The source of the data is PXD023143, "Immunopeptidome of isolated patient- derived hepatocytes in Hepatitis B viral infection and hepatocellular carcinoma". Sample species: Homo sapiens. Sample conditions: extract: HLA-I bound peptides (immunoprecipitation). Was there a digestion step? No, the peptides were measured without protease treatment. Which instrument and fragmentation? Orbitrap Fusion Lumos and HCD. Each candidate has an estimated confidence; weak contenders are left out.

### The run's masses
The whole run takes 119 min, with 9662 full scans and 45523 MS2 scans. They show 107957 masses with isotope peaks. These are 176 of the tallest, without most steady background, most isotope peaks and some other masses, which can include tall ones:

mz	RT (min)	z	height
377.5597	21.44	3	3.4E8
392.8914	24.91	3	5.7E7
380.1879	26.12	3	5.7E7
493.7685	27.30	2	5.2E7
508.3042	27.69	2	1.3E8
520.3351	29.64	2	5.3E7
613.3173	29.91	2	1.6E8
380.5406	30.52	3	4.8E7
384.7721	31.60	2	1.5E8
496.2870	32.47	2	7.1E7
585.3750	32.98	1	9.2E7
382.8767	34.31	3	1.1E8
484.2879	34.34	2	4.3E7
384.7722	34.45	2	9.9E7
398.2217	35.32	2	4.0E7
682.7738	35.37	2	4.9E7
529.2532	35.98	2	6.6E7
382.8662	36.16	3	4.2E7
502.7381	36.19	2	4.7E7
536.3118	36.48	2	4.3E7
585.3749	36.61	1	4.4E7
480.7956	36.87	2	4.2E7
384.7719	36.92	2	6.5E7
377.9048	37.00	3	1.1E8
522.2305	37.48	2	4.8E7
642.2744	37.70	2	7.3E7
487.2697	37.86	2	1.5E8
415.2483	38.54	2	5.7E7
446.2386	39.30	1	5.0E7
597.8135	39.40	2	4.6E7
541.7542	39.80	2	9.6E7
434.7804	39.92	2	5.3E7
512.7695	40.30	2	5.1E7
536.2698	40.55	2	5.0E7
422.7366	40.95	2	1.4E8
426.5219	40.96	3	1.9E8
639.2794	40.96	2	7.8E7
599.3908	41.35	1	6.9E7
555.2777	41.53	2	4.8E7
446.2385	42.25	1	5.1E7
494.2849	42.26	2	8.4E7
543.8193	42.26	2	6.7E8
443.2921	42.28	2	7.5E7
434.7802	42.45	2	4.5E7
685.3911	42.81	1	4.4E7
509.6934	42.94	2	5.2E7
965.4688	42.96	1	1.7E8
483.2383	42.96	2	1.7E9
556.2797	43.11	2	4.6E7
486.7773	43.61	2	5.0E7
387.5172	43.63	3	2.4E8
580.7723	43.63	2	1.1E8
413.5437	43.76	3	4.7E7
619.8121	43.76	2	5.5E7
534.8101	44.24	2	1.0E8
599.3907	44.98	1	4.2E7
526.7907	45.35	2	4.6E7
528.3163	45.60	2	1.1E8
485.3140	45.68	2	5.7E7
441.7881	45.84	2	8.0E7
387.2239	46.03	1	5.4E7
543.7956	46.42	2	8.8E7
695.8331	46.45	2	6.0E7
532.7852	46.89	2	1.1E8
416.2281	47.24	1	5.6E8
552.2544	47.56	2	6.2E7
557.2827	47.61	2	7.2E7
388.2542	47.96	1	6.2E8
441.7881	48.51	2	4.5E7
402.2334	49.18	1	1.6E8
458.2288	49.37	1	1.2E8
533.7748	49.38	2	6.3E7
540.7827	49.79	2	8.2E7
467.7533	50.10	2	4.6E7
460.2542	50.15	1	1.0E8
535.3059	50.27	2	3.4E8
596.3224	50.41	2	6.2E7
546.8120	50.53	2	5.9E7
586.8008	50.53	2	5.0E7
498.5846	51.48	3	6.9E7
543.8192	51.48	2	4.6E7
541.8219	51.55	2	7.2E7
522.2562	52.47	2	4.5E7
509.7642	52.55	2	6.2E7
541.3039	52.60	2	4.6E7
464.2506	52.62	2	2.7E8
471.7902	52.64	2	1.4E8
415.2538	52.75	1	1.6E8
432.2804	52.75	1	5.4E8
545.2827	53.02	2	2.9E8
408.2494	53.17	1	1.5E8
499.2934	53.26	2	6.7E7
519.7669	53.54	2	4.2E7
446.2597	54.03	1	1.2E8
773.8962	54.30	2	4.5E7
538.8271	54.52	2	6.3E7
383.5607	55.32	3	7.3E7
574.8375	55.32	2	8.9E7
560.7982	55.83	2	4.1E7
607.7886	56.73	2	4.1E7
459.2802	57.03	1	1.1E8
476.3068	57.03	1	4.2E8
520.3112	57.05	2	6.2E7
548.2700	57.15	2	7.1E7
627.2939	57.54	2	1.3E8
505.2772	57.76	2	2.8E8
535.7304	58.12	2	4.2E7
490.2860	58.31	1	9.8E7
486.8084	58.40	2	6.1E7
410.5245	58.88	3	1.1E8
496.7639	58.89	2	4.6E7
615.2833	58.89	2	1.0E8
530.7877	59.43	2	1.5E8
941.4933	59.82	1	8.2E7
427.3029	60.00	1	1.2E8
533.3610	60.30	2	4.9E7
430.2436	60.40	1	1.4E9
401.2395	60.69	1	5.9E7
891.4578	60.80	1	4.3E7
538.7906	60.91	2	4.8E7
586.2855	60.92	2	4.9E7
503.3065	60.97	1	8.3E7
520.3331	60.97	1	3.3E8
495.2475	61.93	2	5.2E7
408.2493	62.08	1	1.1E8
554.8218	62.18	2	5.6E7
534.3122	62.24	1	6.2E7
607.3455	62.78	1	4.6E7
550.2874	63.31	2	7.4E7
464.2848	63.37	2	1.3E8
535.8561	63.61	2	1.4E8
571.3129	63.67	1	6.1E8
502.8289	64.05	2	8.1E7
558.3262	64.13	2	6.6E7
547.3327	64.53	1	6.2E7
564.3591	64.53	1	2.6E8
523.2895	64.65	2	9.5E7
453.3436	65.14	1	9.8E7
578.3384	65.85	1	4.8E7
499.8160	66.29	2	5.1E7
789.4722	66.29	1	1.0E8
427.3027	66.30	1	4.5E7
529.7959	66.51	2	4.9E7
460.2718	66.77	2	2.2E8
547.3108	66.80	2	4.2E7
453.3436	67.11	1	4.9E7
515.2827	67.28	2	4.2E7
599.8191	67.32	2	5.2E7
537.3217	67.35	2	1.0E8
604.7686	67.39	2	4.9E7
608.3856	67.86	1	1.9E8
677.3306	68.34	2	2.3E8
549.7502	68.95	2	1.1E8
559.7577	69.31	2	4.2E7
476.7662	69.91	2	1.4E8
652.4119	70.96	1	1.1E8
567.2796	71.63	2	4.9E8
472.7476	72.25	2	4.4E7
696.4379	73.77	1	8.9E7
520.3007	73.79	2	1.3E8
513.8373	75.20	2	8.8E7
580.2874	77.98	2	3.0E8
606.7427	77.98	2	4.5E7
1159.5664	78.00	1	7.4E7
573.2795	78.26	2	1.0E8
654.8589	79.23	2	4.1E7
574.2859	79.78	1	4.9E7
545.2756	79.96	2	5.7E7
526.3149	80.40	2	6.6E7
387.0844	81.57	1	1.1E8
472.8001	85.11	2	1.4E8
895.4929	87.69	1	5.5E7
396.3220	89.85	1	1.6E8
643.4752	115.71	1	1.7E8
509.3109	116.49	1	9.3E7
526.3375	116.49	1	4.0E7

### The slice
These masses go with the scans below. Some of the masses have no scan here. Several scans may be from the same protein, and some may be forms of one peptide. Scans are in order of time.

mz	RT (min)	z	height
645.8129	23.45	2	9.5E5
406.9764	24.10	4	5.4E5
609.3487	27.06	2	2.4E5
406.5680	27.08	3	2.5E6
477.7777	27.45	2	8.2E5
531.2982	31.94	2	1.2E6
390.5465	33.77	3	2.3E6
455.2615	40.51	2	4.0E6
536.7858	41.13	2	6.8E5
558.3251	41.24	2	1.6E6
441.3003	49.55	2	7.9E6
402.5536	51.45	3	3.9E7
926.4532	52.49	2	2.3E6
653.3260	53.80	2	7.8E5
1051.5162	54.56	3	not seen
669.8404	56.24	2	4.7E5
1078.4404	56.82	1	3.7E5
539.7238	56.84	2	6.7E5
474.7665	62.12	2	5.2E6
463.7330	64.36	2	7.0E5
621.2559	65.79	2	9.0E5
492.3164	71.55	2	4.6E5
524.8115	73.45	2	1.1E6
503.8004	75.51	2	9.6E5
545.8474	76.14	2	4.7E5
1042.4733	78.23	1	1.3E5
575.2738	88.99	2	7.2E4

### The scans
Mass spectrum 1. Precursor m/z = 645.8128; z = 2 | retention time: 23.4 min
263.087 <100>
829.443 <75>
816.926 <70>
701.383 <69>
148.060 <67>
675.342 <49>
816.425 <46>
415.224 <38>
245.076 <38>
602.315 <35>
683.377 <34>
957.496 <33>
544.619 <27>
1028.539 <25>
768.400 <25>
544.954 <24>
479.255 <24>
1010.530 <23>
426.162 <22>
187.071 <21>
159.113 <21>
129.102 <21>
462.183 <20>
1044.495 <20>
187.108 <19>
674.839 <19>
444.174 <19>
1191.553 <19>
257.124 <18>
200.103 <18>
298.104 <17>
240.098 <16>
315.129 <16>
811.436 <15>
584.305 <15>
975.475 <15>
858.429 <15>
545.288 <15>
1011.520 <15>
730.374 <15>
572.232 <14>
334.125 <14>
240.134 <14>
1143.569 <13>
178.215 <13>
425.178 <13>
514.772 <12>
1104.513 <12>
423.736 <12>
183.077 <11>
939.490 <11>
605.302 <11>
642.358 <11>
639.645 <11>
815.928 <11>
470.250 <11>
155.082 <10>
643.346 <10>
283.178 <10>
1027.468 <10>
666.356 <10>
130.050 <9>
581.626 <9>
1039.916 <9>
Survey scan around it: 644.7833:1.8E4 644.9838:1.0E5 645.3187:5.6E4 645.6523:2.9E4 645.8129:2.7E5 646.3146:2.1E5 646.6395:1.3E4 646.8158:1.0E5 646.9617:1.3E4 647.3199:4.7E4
Assignments:
148.060  y1
263.087  y2
334.125  y3
462.183  y4
975.475  y9
1104.513  y10
1191.553  y11
187.108  b2
602.315  b6
701.383  b7
829.443  b8
415.224  b8++
957.496  b9
479.255  b9++
1028.539  b10
514.772  b10++
1143.569  b11
130.050  y1-H2O
245.076  y2-H2O
444.174  y4-H2O
572.232  y5-H2O
584.305  b6-H2O
683.377  b7-H2O
811.436  b8-H2O
939.490  b9-H2O
470.250  b9-H2O++
1010.530  b10-H2O
1011.520  b10-NH3
159.113  a2
187.071  int(AD)
200.103  int(QA)
257.124  int(QQ)
315.129  int(QAD)
Peptide call: VSEKGTVQQADE (99%)

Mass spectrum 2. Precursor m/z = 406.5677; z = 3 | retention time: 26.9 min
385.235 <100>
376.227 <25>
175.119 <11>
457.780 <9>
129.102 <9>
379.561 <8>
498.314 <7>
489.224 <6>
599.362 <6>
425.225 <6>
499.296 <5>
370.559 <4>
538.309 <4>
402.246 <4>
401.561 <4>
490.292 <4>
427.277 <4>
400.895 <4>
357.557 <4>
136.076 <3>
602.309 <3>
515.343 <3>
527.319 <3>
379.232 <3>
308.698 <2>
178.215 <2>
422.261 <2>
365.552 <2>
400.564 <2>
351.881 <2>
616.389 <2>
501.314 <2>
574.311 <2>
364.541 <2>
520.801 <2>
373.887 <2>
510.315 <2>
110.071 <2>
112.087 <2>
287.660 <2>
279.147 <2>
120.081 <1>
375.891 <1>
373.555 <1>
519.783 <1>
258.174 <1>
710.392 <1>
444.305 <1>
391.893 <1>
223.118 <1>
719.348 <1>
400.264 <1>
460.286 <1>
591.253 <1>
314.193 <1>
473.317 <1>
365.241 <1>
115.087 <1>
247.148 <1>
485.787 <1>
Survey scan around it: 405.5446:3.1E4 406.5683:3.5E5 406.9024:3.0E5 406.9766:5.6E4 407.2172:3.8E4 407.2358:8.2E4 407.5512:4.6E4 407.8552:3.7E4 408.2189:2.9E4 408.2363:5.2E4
Assignments:
175.119  y1
444.305  y3
515.343  y4
258.174  y4++
616.389  y5
308.698  y5++
365.241  y6++
422.261  y7++
457.780  y8++
357.557  y9+++
489.224  b4
602.309  b5
314.193  y2-NH3
427.277  y3-NH3
498.314  y4-NH3
599.362  y5-NH3
527.319  y9-NH3++
425.225  b4-CH4SO
538.309  b5-CH4SO
710.392  b7-CH4SO
574.311  a5
385.235  precursor-CH4SO+++
400.564  precursor-H2O+++
400.895  precursor-NH3+++
112.087  immonium R-NH3
Peptide call: M[+15.9949]RANITAIRR (99%)

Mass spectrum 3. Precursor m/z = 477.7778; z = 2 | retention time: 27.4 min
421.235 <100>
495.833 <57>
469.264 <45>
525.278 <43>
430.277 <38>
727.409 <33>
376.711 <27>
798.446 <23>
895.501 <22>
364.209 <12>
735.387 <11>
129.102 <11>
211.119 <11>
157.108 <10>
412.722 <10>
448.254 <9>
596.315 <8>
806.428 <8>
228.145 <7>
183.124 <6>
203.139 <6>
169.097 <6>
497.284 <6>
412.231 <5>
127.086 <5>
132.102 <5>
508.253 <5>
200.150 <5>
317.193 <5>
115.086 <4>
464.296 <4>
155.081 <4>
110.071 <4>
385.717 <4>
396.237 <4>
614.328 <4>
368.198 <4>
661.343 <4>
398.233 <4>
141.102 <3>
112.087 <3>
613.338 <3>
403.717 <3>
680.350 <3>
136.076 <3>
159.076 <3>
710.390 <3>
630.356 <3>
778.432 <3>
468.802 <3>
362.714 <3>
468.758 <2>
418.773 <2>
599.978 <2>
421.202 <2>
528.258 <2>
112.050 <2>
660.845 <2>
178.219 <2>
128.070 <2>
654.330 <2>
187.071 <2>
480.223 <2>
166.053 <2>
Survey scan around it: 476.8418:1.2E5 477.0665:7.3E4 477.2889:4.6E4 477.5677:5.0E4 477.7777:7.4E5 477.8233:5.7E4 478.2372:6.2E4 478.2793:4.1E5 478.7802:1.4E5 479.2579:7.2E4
Assignments:
132.102  y1
203.139  y2
430.277  y4
630.356  y6
727.409  y7
364.209  y7++
798.446  y8
228.145  b2
396.237  b4
525.278  b5
596.315  b6
376.711  b7++
412.231  b8++
710.390  y7-NH3
211.119  b2-NH3
508.253  b5-NH3
735.387  b7-NH3
368.198  b7-NH3++
806.428  b8-NH3
403.717  b8-NH3++
200.150  a2
497.284  a5
469.264  precursor-NH3++
141.102  int(AP-CO)
169.097  int(AP)
112.087  immonium R-NH3
Peptide call: RAPAEARAL (99%)

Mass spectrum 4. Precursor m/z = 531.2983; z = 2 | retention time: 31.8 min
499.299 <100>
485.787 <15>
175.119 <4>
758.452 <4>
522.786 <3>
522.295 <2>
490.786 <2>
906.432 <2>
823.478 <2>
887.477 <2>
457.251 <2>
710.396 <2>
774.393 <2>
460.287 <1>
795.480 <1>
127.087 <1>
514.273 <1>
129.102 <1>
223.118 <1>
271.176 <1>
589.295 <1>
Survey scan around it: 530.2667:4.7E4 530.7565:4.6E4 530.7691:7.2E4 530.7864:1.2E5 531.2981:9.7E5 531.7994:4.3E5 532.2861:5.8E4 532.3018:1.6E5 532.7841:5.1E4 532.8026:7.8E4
Assignments:
175.119  y1
460.287  y4
758.452  y7
774.393  b7
887.477  b8
271.176  y2-NH3
710.396  b7-CH4SO
823.478  b8-CH4SO
499.299  precursor-CH4SO++
522.295  precursor-H2O++
522.786  precursor-NH3++
Peptide call: M[+15.9949]RANITAIR (90%)

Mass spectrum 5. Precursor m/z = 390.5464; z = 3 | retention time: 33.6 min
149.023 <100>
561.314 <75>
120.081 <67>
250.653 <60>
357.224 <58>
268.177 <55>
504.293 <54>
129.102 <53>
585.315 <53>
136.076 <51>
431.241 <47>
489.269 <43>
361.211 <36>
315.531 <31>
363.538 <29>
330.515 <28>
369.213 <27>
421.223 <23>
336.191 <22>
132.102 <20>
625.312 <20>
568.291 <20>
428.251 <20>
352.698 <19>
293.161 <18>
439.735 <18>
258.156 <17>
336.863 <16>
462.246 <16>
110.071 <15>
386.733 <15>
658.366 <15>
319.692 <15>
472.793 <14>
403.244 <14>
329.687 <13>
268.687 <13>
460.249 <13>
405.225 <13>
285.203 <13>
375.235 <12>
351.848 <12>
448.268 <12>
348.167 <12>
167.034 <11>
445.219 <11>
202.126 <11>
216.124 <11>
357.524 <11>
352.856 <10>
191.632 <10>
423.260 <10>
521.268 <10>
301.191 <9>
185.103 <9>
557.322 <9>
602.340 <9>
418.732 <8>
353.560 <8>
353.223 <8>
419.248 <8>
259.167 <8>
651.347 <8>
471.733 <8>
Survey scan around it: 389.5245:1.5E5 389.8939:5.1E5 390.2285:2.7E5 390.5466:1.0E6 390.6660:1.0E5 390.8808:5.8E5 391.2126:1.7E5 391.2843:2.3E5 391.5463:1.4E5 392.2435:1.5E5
Assignments:
421.223  y3
568.291  y4
625.312  y5
521.268  y8++
285.203  b2
448.268  b3
602.340  b5
357.224  y3-CH4SO
504.293  y4-CH4SO
561.314  y5-CH4SO
658.366  y6-CH4SO
489.269  y8-CH4SO++
268.177  b2-NH3
431.241  b3-NH3
216.124  b3-NH3++
585.315  b5-NH3
293.161  b5-NH3++
369.213  precursor-CH4SO+++
120.081  immonium F
136.076  immonium Y
Peptide call: KRYPGFM[+15.9949]RV (99%)

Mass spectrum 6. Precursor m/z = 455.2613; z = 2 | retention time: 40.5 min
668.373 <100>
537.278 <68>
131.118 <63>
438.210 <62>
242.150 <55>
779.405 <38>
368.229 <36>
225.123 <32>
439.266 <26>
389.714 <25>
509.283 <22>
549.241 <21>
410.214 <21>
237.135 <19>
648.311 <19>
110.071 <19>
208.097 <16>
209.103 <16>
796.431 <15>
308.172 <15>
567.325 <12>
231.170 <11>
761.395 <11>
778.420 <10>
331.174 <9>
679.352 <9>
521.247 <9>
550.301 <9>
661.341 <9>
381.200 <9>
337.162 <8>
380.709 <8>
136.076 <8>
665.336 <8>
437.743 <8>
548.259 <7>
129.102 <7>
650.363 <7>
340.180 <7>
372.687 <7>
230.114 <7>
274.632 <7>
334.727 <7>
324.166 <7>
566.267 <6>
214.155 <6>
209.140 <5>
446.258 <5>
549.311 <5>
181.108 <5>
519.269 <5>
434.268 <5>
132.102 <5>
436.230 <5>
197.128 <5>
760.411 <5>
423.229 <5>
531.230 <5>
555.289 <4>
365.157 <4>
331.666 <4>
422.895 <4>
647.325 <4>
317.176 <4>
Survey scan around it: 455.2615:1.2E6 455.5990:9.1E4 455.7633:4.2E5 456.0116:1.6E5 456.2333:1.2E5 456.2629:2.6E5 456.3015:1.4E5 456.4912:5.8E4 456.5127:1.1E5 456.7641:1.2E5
Assignments:
132.102  y1
231.170  y2
368.229  y3
439.266  y4
567.325  y5
668.373  y6
796.431  y7
242.150  b2
679.352  b6
340.180  b6++
778.420  b7
389.714  b7++
550.301  y5-NH3
650.363  y6-H2O
779.405  y7-NH3
225.123  b2-NH3
661.341  b6-H2O
331.174  b6-H2O++
331.666  b6-NH3++
760.411  b7-H2O
761.395  b7-NH3
380.709  b7-H2O++
381.200  b7-NH3++
214.155  a2
446.258  precursor-H2O++
181.108  int(AH-CO)
209.103  int(AH)
209.140  int(HV-CO)
230.114  int(QT)
237.135  int(HV)
308.172  int(AHV)
337.162  int(QAH)
436.230  int(QAHV)
438.210  int(TQAH)
110.071  immonium H
Peptide call: LQTQAHVI (99%)

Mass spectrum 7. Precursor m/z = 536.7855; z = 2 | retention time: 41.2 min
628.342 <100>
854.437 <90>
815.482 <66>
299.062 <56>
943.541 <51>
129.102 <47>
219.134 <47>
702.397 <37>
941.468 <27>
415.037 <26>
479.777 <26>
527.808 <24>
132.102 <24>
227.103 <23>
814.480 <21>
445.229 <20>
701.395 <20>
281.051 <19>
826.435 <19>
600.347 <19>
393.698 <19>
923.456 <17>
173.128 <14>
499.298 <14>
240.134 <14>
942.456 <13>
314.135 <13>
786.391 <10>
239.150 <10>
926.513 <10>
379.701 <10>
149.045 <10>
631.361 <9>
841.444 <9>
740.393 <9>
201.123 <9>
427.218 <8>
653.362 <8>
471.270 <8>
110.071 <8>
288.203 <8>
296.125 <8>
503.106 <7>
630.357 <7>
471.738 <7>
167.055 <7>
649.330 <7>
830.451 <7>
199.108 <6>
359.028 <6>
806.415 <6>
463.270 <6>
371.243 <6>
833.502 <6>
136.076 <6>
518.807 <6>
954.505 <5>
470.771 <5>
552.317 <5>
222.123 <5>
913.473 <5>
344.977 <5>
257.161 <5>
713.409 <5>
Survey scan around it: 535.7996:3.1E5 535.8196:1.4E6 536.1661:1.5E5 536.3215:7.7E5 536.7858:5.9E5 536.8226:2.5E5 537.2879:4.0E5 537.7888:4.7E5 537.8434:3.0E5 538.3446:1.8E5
Assignments:
132.102  y1
219.134  y2
445.229  y4
371.243  b3
499.298  b4
628.342  b5
854.437  b7
941.468  b8
201.123  y2-H2O
427.218  y4-H2O
923.456  b8-H2O
600.347  a5
913.473  a8
296.125  int(PES-H2O)
314.135  int(PES)
Peptide call: RLTQEPESI (99%)

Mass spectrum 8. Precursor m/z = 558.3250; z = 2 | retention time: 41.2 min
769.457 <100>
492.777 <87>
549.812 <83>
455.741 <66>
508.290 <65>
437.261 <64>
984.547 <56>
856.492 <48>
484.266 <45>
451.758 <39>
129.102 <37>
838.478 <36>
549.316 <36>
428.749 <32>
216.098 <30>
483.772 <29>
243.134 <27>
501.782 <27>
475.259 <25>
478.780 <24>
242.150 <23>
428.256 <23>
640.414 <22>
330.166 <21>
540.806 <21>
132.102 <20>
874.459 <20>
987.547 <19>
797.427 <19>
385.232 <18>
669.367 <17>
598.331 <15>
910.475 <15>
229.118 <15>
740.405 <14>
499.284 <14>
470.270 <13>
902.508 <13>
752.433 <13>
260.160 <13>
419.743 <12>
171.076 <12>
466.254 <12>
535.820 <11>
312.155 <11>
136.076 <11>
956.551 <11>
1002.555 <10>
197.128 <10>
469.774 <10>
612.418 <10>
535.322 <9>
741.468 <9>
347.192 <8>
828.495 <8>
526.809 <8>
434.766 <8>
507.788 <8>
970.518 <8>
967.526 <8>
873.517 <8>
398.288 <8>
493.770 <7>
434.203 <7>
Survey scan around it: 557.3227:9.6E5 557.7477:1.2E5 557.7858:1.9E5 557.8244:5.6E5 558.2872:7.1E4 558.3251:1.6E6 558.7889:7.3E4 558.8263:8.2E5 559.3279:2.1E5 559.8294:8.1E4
Assignments:
132.102  y1
260.160  y2
347.192  y3
874.459  y7
987.547  y8
398.288  b3
640.414  b5
769.457  b6
385.232  b6++
856.492  b7
428.749  b7++
984.547  b8
492.777  b8++
242.150  y2-H2O
243.134  y2-NH3
330.166  y3-NH3
970.518  y8-NH3
752.433  b6-NH3
838.478  b7-H2O
419.743  b7-H2O++
967.526  b8-NH3
483.772  b8-H2O++
484.266  b8-NH3++
612.418  a5
828.495  a7
956.551  a8
549.316  precursor-H2O++
549.812  precursor-NH3++
216.098  int(SQ)
Peptide call: KIRELESQI (99%)

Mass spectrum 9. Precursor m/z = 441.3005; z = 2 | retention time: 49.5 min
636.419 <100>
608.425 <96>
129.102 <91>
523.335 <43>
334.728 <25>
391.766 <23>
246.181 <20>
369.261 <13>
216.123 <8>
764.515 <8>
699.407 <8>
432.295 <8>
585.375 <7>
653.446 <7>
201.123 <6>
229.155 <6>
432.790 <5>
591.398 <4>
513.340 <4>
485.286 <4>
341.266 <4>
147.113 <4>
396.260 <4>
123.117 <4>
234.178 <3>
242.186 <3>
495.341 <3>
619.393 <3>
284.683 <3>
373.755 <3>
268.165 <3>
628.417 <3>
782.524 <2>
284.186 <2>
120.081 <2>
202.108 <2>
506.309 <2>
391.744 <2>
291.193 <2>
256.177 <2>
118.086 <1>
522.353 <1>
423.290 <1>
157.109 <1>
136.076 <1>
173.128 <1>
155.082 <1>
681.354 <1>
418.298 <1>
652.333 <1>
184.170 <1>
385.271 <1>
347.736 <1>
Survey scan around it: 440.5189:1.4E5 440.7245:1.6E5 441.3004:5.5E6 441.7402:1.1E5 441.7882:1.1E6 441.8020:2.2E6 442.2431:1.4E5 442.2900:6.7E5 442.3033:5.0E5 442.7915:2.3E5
Assignments:
118.086  y1
246.181  y2
513.340  y5
256.177  b2
369.261  b3
523.335  b5
636.419  b6
764.515  b7
229.155  y2-NH3
506.309  b5-NH3
619.393  b6-NH3
373.755  b7-H2O++
341.266  a3
495.341  a5
608.425  a6
432.295  precursor-H2O++
432.790  precursor-NH3++
268.165  int(LPG)
396.260  int(PGLK)
Peptide call: RVLPGLKV (99%)

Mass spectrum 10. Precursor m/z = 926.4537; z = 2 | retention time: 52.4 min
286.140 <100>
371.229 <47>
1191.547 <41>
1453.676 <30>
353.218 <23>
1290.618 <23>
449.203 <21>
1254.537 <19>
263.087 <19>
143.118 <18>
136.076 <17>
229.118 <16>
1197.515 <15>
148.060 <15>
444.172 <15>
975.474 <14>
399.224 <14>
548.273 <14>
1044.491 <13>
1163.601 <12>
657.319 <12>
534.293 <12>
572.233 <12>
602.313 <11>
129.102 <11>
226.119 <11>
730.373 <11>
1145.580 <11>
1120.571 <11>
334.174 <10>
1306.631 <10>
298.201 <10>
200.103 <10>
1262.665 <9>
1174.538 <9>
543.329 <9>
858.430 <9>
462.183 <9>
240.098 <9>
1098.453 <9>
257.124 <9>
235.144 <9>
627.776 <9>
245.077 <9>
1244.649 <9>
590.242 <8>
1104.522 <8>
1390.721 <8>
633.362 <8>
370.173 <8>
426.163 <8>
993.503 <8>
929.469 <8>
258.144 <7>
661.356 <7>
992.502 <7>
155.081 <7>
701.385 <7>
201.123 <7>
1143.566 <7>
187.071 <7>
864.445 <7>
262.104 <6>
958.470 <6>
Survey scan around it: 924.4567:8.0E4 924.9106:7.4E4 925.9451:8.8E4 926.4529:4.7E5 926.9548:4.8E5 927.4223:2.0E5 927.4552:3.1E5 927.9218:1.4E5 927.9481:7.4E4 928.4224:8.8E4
Against scan 1, the neutral mass is about 561.28 Da heavier. The peaks in common include that scan's y1, y2, y4, y9, y10 and y11. Moved by the same mass: that scan's b6 to 1163.601 (b11 here), b7 to 1262.665 (b12 here), b8 to 1390.721 (b13 here).
Assignments:
148.060  y1
263.087  y2
462.183  y4
590.242  y5
975.474  y9
1104.522  y10
1191.547  y11
1290.618  y12
1453.676  y13
229.118  b2
286.140  b3
399.224  b4
661.356  b6
1163.601  b11
1262.665  b12
1390.721  b13
245.077  y2-H2O
444.172  y4-H2O
572.233  y5-H2O
730.373  b7-H2O
1145.580  b11-H2O
1244.649  b12-H2O
201.123  a2
258.144  a3
371.229  a4
633.362  a6
187.071  int(AD)
200.103  int(QA)
257.124  int(QQ)
334.174  int(GIY)
449.203  int(DGIY)
136.076  immonium Y
Peptide call: LDGIYVSEKGTVQQADE (99%)

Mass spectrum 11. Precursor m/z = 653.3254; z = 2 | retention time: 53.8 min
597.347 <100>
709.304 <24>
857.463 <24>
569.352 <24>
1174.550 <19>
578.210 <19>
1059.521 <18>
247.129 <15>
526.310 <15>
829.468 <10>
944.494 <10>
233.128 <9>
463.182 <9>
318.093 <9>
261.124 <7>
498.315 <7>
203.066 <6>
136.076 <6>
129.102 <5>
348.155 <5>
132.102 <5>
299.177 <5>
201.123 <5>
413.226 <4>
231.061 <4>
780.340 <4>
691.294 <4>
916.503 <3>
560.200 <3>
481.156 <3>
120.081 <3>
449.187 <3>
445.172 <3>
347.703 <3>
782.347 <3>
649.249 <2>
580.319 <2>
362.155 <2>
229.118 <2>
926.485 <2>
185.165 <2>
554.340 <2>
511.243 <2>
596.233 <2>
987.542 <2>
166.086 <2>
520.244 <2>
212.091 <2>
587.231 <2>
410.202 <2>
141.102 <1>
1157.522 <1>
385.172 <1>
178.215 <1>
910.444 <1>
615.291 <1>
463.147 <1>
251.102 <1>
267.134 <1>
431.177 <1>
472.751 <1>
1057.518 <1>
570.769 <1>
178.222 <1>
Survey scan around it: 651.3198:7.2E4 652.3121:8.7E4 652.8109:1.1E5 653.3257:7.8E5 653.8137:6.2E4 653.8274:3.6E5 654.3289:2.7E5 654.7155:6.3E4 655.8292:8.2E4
Assignments:
132.102  y1
247.129  y2
362.155  y3
449.187  y4
709.304  y6
780.340  y7
413.226  b3
526.310  b4
597.347  b5
299.177  b5++
347.703  b6++
857.463  b7
944.494  b8
472.751  b8++
1059.521  b9
1174.550  b10
229.118  y2-H2O
431.177  y4-H2O
691.294  y6-H2O
580.319  b5-NH3
926.485  b8-H2O
1157.522  b10-NH3
498.315  a4
569.352  a5
829.468  a7
916.503  a8
203.066  int(SD)
231.061  int(DD)
233.128  int(PY-CO)
251.102  int(YS)
261.124  int(PY)
318.093  int(SDD)
348.155  int(PYS)
463.182  int(PYSD)
481.156  int(YSDD)
578.210  int(PYSDD)
136.076  immonium Y
Peptide call: RQQLAPYSDDL (99%)

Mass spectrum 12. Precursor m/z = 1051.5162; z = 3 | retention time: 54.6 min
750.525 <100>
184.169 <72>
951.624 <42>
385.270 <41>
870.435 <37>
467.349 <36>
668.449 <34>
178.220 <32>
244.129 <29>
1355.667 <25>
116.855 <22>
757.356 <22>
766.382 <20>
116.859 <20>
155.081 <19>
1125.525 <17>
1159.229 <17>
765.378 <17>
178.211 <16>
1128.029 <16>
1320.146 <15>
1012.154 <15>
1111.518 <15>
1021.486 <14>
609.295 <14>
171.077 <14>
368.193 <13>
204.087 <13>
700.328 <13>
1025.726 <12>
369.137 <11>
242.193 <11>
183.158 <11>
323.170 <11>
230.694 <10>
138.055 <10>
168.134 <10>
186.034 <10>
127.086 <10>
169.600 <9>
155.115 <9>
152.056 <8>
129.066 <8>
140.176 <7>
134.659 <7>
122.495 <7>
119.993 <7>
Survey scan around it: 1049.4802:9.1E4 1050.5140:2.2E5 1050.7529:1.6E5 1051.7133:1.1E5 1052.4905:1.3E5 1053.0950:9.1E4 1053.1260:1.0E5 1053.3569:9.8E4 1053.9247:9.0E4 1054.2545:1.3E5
Assignments: none made
Peptide call: no peptide assigned

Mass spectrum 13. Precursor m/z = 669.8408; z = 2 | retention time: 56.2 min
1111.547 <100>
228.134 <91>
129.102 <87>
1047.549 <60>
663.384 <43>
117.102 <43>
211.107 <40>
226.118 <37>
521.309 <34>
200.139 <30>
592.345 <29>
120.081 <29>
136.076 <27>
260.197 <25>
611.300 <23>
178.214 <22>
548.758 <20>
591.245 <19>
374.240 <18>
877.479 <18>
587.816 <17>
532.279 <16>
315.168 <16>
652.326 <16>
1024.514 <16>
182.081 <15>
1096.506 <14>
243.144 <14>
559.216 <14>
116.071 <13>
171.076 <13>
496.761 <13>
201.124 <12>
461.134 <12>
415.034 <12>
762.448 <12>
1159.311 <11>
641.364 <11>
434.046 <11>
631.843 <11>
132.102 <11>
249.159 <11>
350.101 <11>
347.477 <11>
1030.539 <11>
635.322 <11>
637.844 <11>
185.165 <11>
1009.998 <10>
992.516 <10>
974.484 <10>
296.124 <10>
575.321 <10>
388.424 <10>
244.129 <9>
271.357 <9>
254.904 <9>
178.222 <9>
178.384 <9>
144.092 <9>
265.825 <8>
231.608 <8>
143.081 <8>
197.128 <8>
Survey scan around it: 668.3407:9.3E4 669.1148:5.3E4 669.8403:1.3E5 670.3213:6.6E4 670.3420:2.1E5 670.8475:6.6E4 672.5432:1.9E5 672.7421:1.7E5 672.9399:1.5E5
Assignments:
132.102  y1
260.197  y2
374.240  y3
521.309  y4
592.345  y5
663.384  y6
762.448  y7
877.479  y8
1024.514  y9
1111.547  y10
228.134  b2
315.168  b3
575.321  y5-NH3
1047.549  y10-CH4SO
611.300  y11-H2O++
211.107  b2-NH3
559.216  b5-H2O
200.139  a2
637.844  precursor-CH4SO++
143.081  int(AA)
243.144  int(NK)
350.101  int(SM[+15.9949]D)
120.081  immonium F
Peptide call: VQSM[+15.9949]DVAAFNKI (99%)

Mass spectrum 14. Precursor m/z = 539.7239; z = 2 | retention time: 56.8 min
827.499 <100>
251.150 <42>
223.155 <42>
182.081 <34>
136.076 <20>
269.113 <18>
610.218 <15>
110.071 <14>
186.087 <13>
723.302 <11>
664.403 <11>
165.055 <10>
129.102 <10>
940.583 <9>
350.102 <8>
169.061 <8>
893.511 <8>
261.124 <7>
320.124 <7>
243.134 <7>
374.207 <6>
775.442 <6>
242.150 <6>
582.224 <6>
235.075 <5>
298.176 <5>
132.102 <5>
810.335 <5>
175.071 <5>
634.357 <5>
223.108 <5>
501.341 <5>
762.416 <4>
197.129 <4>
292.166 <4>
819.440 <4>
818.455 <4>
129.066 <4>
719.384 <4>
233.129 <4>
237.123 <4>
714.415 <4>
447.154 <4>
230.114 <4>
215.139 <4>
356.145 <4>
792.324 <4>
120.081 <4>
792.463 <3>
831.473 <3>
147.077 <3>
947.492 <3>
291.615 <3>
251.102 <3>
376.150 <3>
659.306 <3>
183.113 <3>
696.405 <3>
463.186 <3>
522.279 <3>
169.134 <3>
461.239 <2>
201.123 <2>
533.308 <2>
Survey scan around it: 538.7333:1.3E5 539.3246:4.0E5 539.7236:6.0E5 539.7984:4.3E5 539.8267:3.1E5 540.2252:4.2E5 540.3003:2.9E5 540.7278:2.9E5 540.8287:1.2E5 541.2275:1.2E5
Assignments:
182.081  y1
269.113  y2
356.145  y3
235.075  b2
350.102  b3
447.154  b4
610.218  b5
723.302  b6
810.335  b7
251.102  y2-H2O
659.306  b6-CH4SO
792.324  b7-H2O
582.224  a5
374.207  int(PYL)
376.150  int(DPY)
461.239  int(PYLS)
136.076  immonium Y
Peptide call: M[+15.9949]SDPYLSSY (99%)

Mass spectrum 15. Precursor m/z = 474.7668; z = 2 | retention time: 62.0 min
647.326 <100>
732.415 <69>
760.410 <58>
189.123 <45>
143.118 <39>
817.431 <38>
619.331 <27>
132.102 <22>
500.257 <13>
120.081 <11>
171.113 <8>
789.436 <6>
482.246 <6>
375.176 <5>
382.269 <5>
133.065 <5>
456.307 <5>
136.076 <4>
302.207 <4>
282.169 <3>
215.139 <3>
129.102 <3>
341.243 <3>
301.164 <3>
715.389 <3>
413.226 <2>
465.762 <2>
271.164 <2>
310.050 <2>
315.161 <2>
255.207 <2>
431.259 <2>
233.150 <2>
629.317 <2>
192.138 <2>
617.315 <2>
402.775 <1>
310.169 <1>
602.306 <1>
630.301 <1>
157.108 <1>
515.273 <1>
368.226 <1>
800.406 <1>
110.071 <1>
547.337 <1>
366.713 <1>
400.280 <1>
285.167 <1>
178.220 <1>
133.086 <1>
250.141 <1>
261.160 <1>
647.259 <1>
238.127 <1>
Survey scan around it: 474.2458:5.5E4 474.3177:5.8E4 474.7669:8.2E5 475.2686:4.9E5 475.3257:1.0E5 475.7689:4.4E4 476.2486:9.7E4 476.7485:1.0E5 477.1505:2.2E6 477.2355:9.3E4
Assignments:
132.102  y1
189.123  y2
302.207  y3
285.167  b2
413.226  b4
500.257  b5
647.326  b6
760.410  b7
817.431  b8
171.113  y2-H2O
482.246  b5-H2O
629.317  b6-H2O
630.301  b6-NH3
315.161  b6-H2O++
800.406  b8-NH3
619.331  a6
732.415  a7
789.436  a8
465.762  precursor-H2O++
261.160  int(FI)
120.081  immonium F
Peptide call: RQGASFIGI (50%); or RQGASFLGI (50%)

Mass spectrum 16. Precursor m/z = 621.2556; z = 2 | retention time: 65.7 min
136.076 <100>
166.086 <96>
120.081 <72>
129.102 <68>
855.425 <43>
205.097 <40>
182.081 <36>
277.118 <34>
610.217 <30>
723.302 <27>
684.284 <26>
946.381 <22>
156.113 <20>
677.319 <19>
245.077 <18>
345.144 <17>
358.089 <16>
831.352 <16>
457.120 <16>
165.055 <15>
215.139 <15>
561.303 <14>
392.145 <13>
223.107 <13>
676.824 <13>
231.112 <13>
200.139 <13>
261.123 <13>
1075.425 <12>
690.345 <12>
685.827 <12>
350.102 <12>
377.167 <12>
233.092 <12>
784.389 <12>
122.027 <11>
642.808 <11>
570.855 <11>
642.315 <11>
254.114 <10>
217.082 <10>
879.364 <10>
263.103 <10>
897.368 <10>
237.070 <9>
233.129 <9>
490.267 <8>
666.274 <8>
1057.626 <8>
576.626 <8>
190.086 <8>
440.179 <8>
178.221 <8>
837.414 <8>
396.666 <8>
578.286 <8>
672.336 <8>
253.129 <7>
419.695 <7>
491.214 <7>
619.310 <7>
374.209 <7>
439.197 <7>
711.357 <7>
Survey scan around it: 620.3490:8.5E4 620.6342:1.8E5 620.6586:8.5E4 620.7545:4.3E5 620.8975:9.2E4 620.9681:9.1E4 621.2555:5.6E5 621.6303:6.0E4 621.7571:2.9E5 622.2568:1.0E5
Against scan 14, the neutral mass is about 163.06 Da heavier. The peaks in common include that scan's b3, b5, b6 and y1.
Assignments:
182.081  y1
345.144  y2
350.102  b3
610.217  b5
723.302  b6
897.368  b8
374.209  int(PYL)
136.076  immonium Y
Peptide call: M[+15.9949]SDPYLSSYY (99%)

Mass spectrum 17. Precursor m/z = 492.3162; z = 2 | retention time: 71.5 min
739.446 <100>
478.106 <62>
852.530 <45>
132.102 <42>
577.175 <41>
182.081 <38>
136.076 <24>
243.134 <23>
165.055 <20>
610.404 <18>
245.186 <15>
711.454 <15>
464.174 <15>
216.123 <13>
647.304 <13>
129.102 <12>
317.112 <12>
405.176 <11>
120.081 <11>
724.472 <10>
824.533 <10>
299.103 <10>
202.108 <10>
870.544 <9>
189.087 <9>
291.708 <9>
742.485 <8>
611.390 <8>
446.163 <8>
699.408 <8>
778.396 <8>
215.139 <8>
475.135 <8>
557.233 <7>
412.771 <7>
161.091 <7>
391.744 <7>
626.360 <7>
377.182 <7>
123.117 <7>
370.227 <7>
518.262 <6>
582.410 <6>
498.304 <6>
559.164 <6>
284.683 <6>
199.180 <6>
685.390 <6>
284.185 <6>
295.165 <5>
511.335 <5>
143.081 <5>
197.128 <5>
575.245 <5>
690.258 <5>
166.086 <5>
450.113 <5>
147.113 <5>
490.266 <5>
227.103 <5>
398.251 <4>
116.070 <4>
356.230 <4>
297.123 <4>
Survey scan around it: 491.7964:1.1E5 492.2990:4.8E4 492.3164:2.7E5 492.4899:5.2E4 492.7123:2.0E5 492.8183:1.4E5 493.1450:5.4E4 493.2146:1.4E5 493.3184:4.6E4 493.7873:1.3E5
Assignments:
132.102  y1
245.186  y2
742.485  y6
870.544  y7
398.251  b3
511.335  b4
610.404  b5
739.446  b6
370.227  b6++
852.530  b7
724.472  y6-H2O
582.410  a5
711.454  a6
824.533  a7
498.304  int(RLVE)
Peptide call: IQRLVELI (99%)

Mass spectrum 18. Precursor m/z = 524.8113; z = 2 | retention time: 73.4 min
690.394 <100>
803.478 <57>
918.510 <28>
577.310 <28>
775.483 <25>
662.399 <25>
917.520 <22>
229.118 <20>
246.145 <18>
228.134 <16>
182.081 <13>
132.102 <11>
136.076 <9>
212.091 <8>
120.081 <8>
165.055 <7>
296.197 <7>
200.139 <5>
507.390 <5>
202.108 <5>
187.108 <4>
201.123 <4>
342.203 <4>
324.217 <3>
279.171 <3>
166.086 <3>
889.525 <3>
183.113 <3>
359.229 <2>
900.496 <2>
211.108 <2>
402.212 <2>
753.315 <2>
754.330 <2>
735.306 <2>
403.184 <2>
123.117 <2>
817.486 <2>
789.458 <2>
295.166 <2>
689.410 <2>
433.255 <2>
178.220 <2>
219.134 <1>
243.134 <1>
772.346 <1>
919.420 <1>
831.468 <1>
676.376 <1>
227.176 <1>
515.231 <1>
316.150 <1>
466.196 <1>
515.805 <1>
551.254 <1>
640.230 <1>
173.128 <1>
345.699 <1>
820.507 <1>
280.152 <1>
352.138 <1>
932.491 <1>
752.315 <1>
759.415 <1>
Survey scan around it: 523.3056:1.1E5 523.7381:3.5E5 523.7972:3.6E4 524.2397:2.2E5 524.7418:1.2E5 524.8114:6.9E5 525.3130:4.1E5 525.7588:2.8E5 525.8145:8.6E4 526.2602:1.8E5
Assignments:
132.102  y1
246.145  y2
359.229  y3
433.255  b3
577.310  b5
690.394  b6
345.699  b6++
803.478  b7
917.520  b8
228.134  y2-H2O
229.118  y2-NH3
342.203  y3-NH3
280.152  b5-H2O++
900.496  b8-NH3
662.399  a6
775.483  a7
889.525  a8
515.805  precursor-H2O++
227.176  int(IL)
136.076  immonium Y
Peptide call: RIYSGILNL (99%)

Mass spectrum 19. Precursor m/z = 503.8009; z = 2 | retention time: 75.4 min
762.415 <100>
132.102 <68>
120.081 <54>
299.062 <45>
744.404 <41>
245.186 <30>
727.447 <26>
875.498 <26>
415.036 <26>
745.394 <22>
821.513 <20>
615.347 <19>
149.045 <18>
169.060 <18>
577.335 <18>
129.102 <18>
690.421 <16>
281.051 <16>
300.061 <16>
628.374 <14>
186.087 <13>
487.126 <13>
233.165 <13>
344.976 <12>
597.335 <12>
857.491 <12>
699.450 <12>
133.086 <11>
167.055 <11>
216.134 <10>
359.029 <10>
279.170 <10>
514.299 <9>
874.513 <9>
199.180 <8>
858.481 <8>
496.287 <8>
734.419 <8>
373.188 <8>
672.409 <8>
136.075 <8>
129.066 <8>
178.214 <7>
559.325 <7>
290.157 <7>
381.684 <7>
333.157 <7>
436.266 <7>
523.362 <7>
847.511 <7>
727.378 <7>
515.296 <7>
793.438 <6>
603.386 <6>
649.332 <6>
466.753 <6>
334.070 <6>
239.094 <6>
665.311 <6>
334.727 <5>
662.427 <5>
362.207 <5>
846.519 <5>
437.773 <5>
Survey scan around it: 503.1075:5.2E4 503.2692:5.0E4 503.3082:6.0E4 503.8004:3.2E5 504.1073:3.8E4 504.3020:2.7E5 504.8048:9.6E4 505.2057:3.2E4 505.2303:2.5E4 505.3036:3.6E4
Assignments:
132.102  y1
245.186  y2
821.513  y7
186.087  b2
514.299  b5
615.347  b6
762.415  b7
875.498  b8
169.060  b2-NH3
496.287  b5-H2O
597.335  b6-H2O
744.404  b7-H2O
745.394  b7-NH3
857.491  b8-H2O
734.419  a7
216.134  int(SK)
362.207  int(ITF)
120.081  immonium F
Peptide call: GQSKITFLL (99%)

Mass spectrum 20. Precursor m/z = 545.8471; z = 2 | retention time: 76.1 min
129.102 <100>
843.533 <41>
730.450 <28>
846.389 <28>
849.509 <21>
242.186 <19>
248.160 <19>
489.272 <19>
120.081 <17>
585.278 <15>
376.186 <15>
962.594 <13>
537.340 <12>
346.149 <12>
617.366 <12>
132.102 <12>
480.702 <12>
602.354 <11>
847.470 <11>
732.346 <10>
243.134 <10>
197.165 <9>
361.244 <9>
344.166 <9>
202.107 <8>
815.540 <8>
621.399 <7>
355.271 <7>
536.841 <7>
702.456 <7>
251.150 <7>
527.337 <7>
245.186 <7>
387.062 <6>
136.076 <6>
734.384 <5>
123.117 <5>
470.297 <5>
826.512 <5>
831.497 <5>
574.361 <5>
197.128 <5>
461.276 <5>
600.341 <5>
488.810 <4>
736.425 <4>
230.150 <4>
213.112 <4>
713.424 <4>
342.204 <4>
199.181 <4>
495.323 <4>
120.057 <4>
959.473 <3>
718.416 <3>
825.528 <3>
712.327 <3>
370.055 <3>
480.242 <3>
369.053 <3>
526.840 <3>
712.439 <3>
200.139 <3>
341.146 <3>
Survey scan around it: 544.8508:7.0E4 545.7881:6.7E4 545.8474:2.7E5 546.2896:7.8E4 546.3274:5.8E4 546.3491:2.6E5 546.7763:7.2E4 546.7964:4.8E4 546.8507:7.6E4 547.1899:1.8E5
Assignments:
248.160  y2
361.244  y3
621.399  y5
736.425  y6
849.509  y7
962.594  y8
242.186  b2
355.271  b3
470.297  b4
617.366  b5
730.450  b6
843.533  b7
230.150  y2-H2O
718.416  y6-H2O
831.497  y7-H2O
600.341  b5-NH3
712.439  b6-H2O
713.424  b6-NH3
825.528  b7-H2O
826.512  b7-NH3
702.456  a6
815.540  a7
536.841  precursor-H2O++
342.204  int(LLD)
376.186  int(LDF)
489.272  int(LLDF)
120.081  immonium F
Peptide call: KLLDFILKT (99%)

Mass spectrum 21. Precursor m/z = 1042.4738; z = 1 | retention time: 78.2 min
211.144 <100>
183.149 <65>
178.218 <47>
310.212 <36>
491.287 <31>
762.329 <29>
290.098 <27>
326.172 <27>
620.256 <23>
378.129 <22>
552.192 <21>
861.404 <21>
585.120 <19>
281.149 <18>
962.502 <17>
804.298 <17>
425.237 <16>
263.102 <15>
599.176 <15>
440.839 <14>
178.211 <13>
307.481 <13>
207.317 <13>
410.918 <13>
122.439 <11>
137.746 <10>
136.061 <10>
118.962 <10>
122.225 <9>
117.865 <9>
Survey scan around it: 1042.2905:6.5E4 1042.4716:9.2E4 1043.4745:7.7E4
Assignments:
281.149  y2
491.287  y4
290.098  b3
552.192  b5
762.329  b7
861.404  b8
310.212  int(PLV)
326.172  int(DPL)
378.129  int(DFD)
425.237  int(DPLV)
Peptide call: SSDFDPLVY (98%)

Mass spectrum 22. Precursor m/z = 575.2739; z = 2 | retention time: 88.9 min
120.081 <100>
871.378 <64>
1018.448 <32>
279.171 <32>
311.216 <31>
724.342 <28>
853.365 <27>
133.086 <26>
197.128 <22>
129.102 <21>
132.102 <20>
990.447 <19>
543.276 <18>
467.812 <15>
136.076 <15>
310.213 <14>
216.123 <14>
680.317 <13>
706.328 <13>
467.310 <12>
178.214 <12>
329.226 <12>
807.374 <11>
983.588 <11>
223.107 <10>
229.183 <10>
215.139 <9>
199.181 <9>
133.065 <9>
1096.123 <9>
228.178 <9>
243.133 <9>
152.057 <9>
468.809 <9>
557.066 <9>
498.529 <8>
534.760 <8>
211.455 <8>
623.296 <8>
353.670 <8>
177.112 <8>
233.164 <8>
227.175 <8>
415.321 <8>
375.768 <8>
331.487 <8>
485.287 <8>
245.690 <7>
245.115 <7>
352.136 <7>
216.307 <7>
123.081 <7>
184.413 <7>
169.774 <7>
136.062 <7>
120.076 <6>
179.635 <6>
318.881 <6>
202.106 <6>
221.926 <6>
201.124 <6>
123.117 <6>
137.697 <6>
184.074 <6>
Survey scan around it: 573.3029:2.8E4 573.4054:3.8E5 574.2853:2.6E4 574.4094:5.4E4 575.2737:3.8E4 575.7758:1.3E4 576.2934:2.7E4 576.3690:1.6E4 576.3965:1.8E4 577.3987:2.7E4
Assignments:
132.102  y1
279.171  y2
623.296  b5
724.342  b6
871.378  b7
1018.448  b8
706.328  b6-H2O
353.670  b6-H2O++
807.374  b7-CH4SO
853.365  b7-H2O
197.128  a2
990.447  a8
543.276  precursor-CH4SO++
120.081  immonium F
Peptide call: [-17.0265]-QLFNHTM[+15.9949]FI (98%)

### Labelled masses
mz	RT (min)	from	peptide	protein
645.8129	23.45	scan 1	VSEKGTVQQADE	RPL9
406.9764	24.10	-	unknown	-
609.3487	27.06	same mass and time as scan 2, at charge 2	M[+15.9949]RANITAIRR	CCT3
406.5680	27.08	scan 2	M[+15.9949]RANITAIRR	CCT3
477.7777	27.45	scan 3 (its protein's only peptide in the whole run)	RAPAEARAL	POLGARF (rests on one peptide)
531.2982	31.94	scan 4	M[+15.9949]RANITAIR	CCT3
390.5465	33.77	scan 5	KRYPGFM[+15.9949]RV	SRRT
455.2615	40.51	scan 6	LQTQAHVI	AKAP12
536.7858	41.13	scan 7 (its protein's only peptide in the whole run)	RLTQEPESI	CLTB (rests on one peptide)
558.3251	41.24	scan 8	KIRELESQI	MYH9
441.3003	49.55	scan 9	RVLPGLKV	PSMB10
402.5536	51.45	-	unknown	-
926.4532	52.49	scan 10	LDGIYVSEKGTVQQADE	RPL9
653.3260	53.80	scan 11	RQQLAPYSDDL	APOA1 of Bos taurus, a contaminant
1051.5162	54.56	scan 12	unknown	-
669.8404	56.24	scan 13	VQSM[+15.9949]DVAAFNKI	EEF1B2
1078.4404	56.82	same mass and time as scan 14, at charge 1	M[+15.9949]SDPYLSSY	YTHDF1
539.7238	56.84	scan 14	M[+15.9949]SDPYLSSY	YTHDF1
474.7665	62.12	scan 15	RQGASFIGI (I or L uncertain)	MYH9 (or a close relative)
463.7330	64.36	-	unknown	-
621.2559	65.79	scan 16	M[+15.9949]SDPYLSSYY	YTHDF1
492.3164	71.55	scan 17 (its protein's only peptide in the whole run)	IQRLVELI	PPP6R2 (rests on one peptide)
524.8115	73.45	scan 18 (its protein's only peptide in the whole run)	RIYSGILNL	KLKB1 (rests on one peptide)
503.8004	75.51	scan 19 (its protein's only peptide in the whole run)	GQSKITFLL	IPO5 (rests on one peptide)
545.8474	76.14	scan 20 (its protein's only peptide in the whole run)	KLLDFILKT	NUP205 (rests on one peptide)
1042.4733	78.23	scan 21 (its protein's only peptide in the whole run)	SSDFDPLVY	RNF43 (rests on one peptide)
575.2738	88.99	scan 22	[-17.0265]-QLFNHTM[+15.9949]FI	MYH9 (or a close relative)

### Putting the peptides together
- Scans 1 and 10: 2 peptides of Large ribosomal subunit protein uL6 (RPL9, P32969). These scans cover residues 176-192 of its 192 residues.
- Scans 2 and 4: 2 peptides of T-complex protein 1 subunit gamma (CCT3, P49368). These scans cover residues 305-314 of its 545 residues.
- Scans 8, 15 and 22: 3 peptides of Myosin-9 (MYH9, P35579). These scans cover residues 442-450, 478-486 and 1105-1113 of its 1960 residues. 2 of the peptides could also come from a close relative.
- Scans 14 and 16: 2 peptides of YTH domain-containing family protein 1 (YTHDF1, Q9BYJ9). These scans cover residues 51-60 of its 559 residues.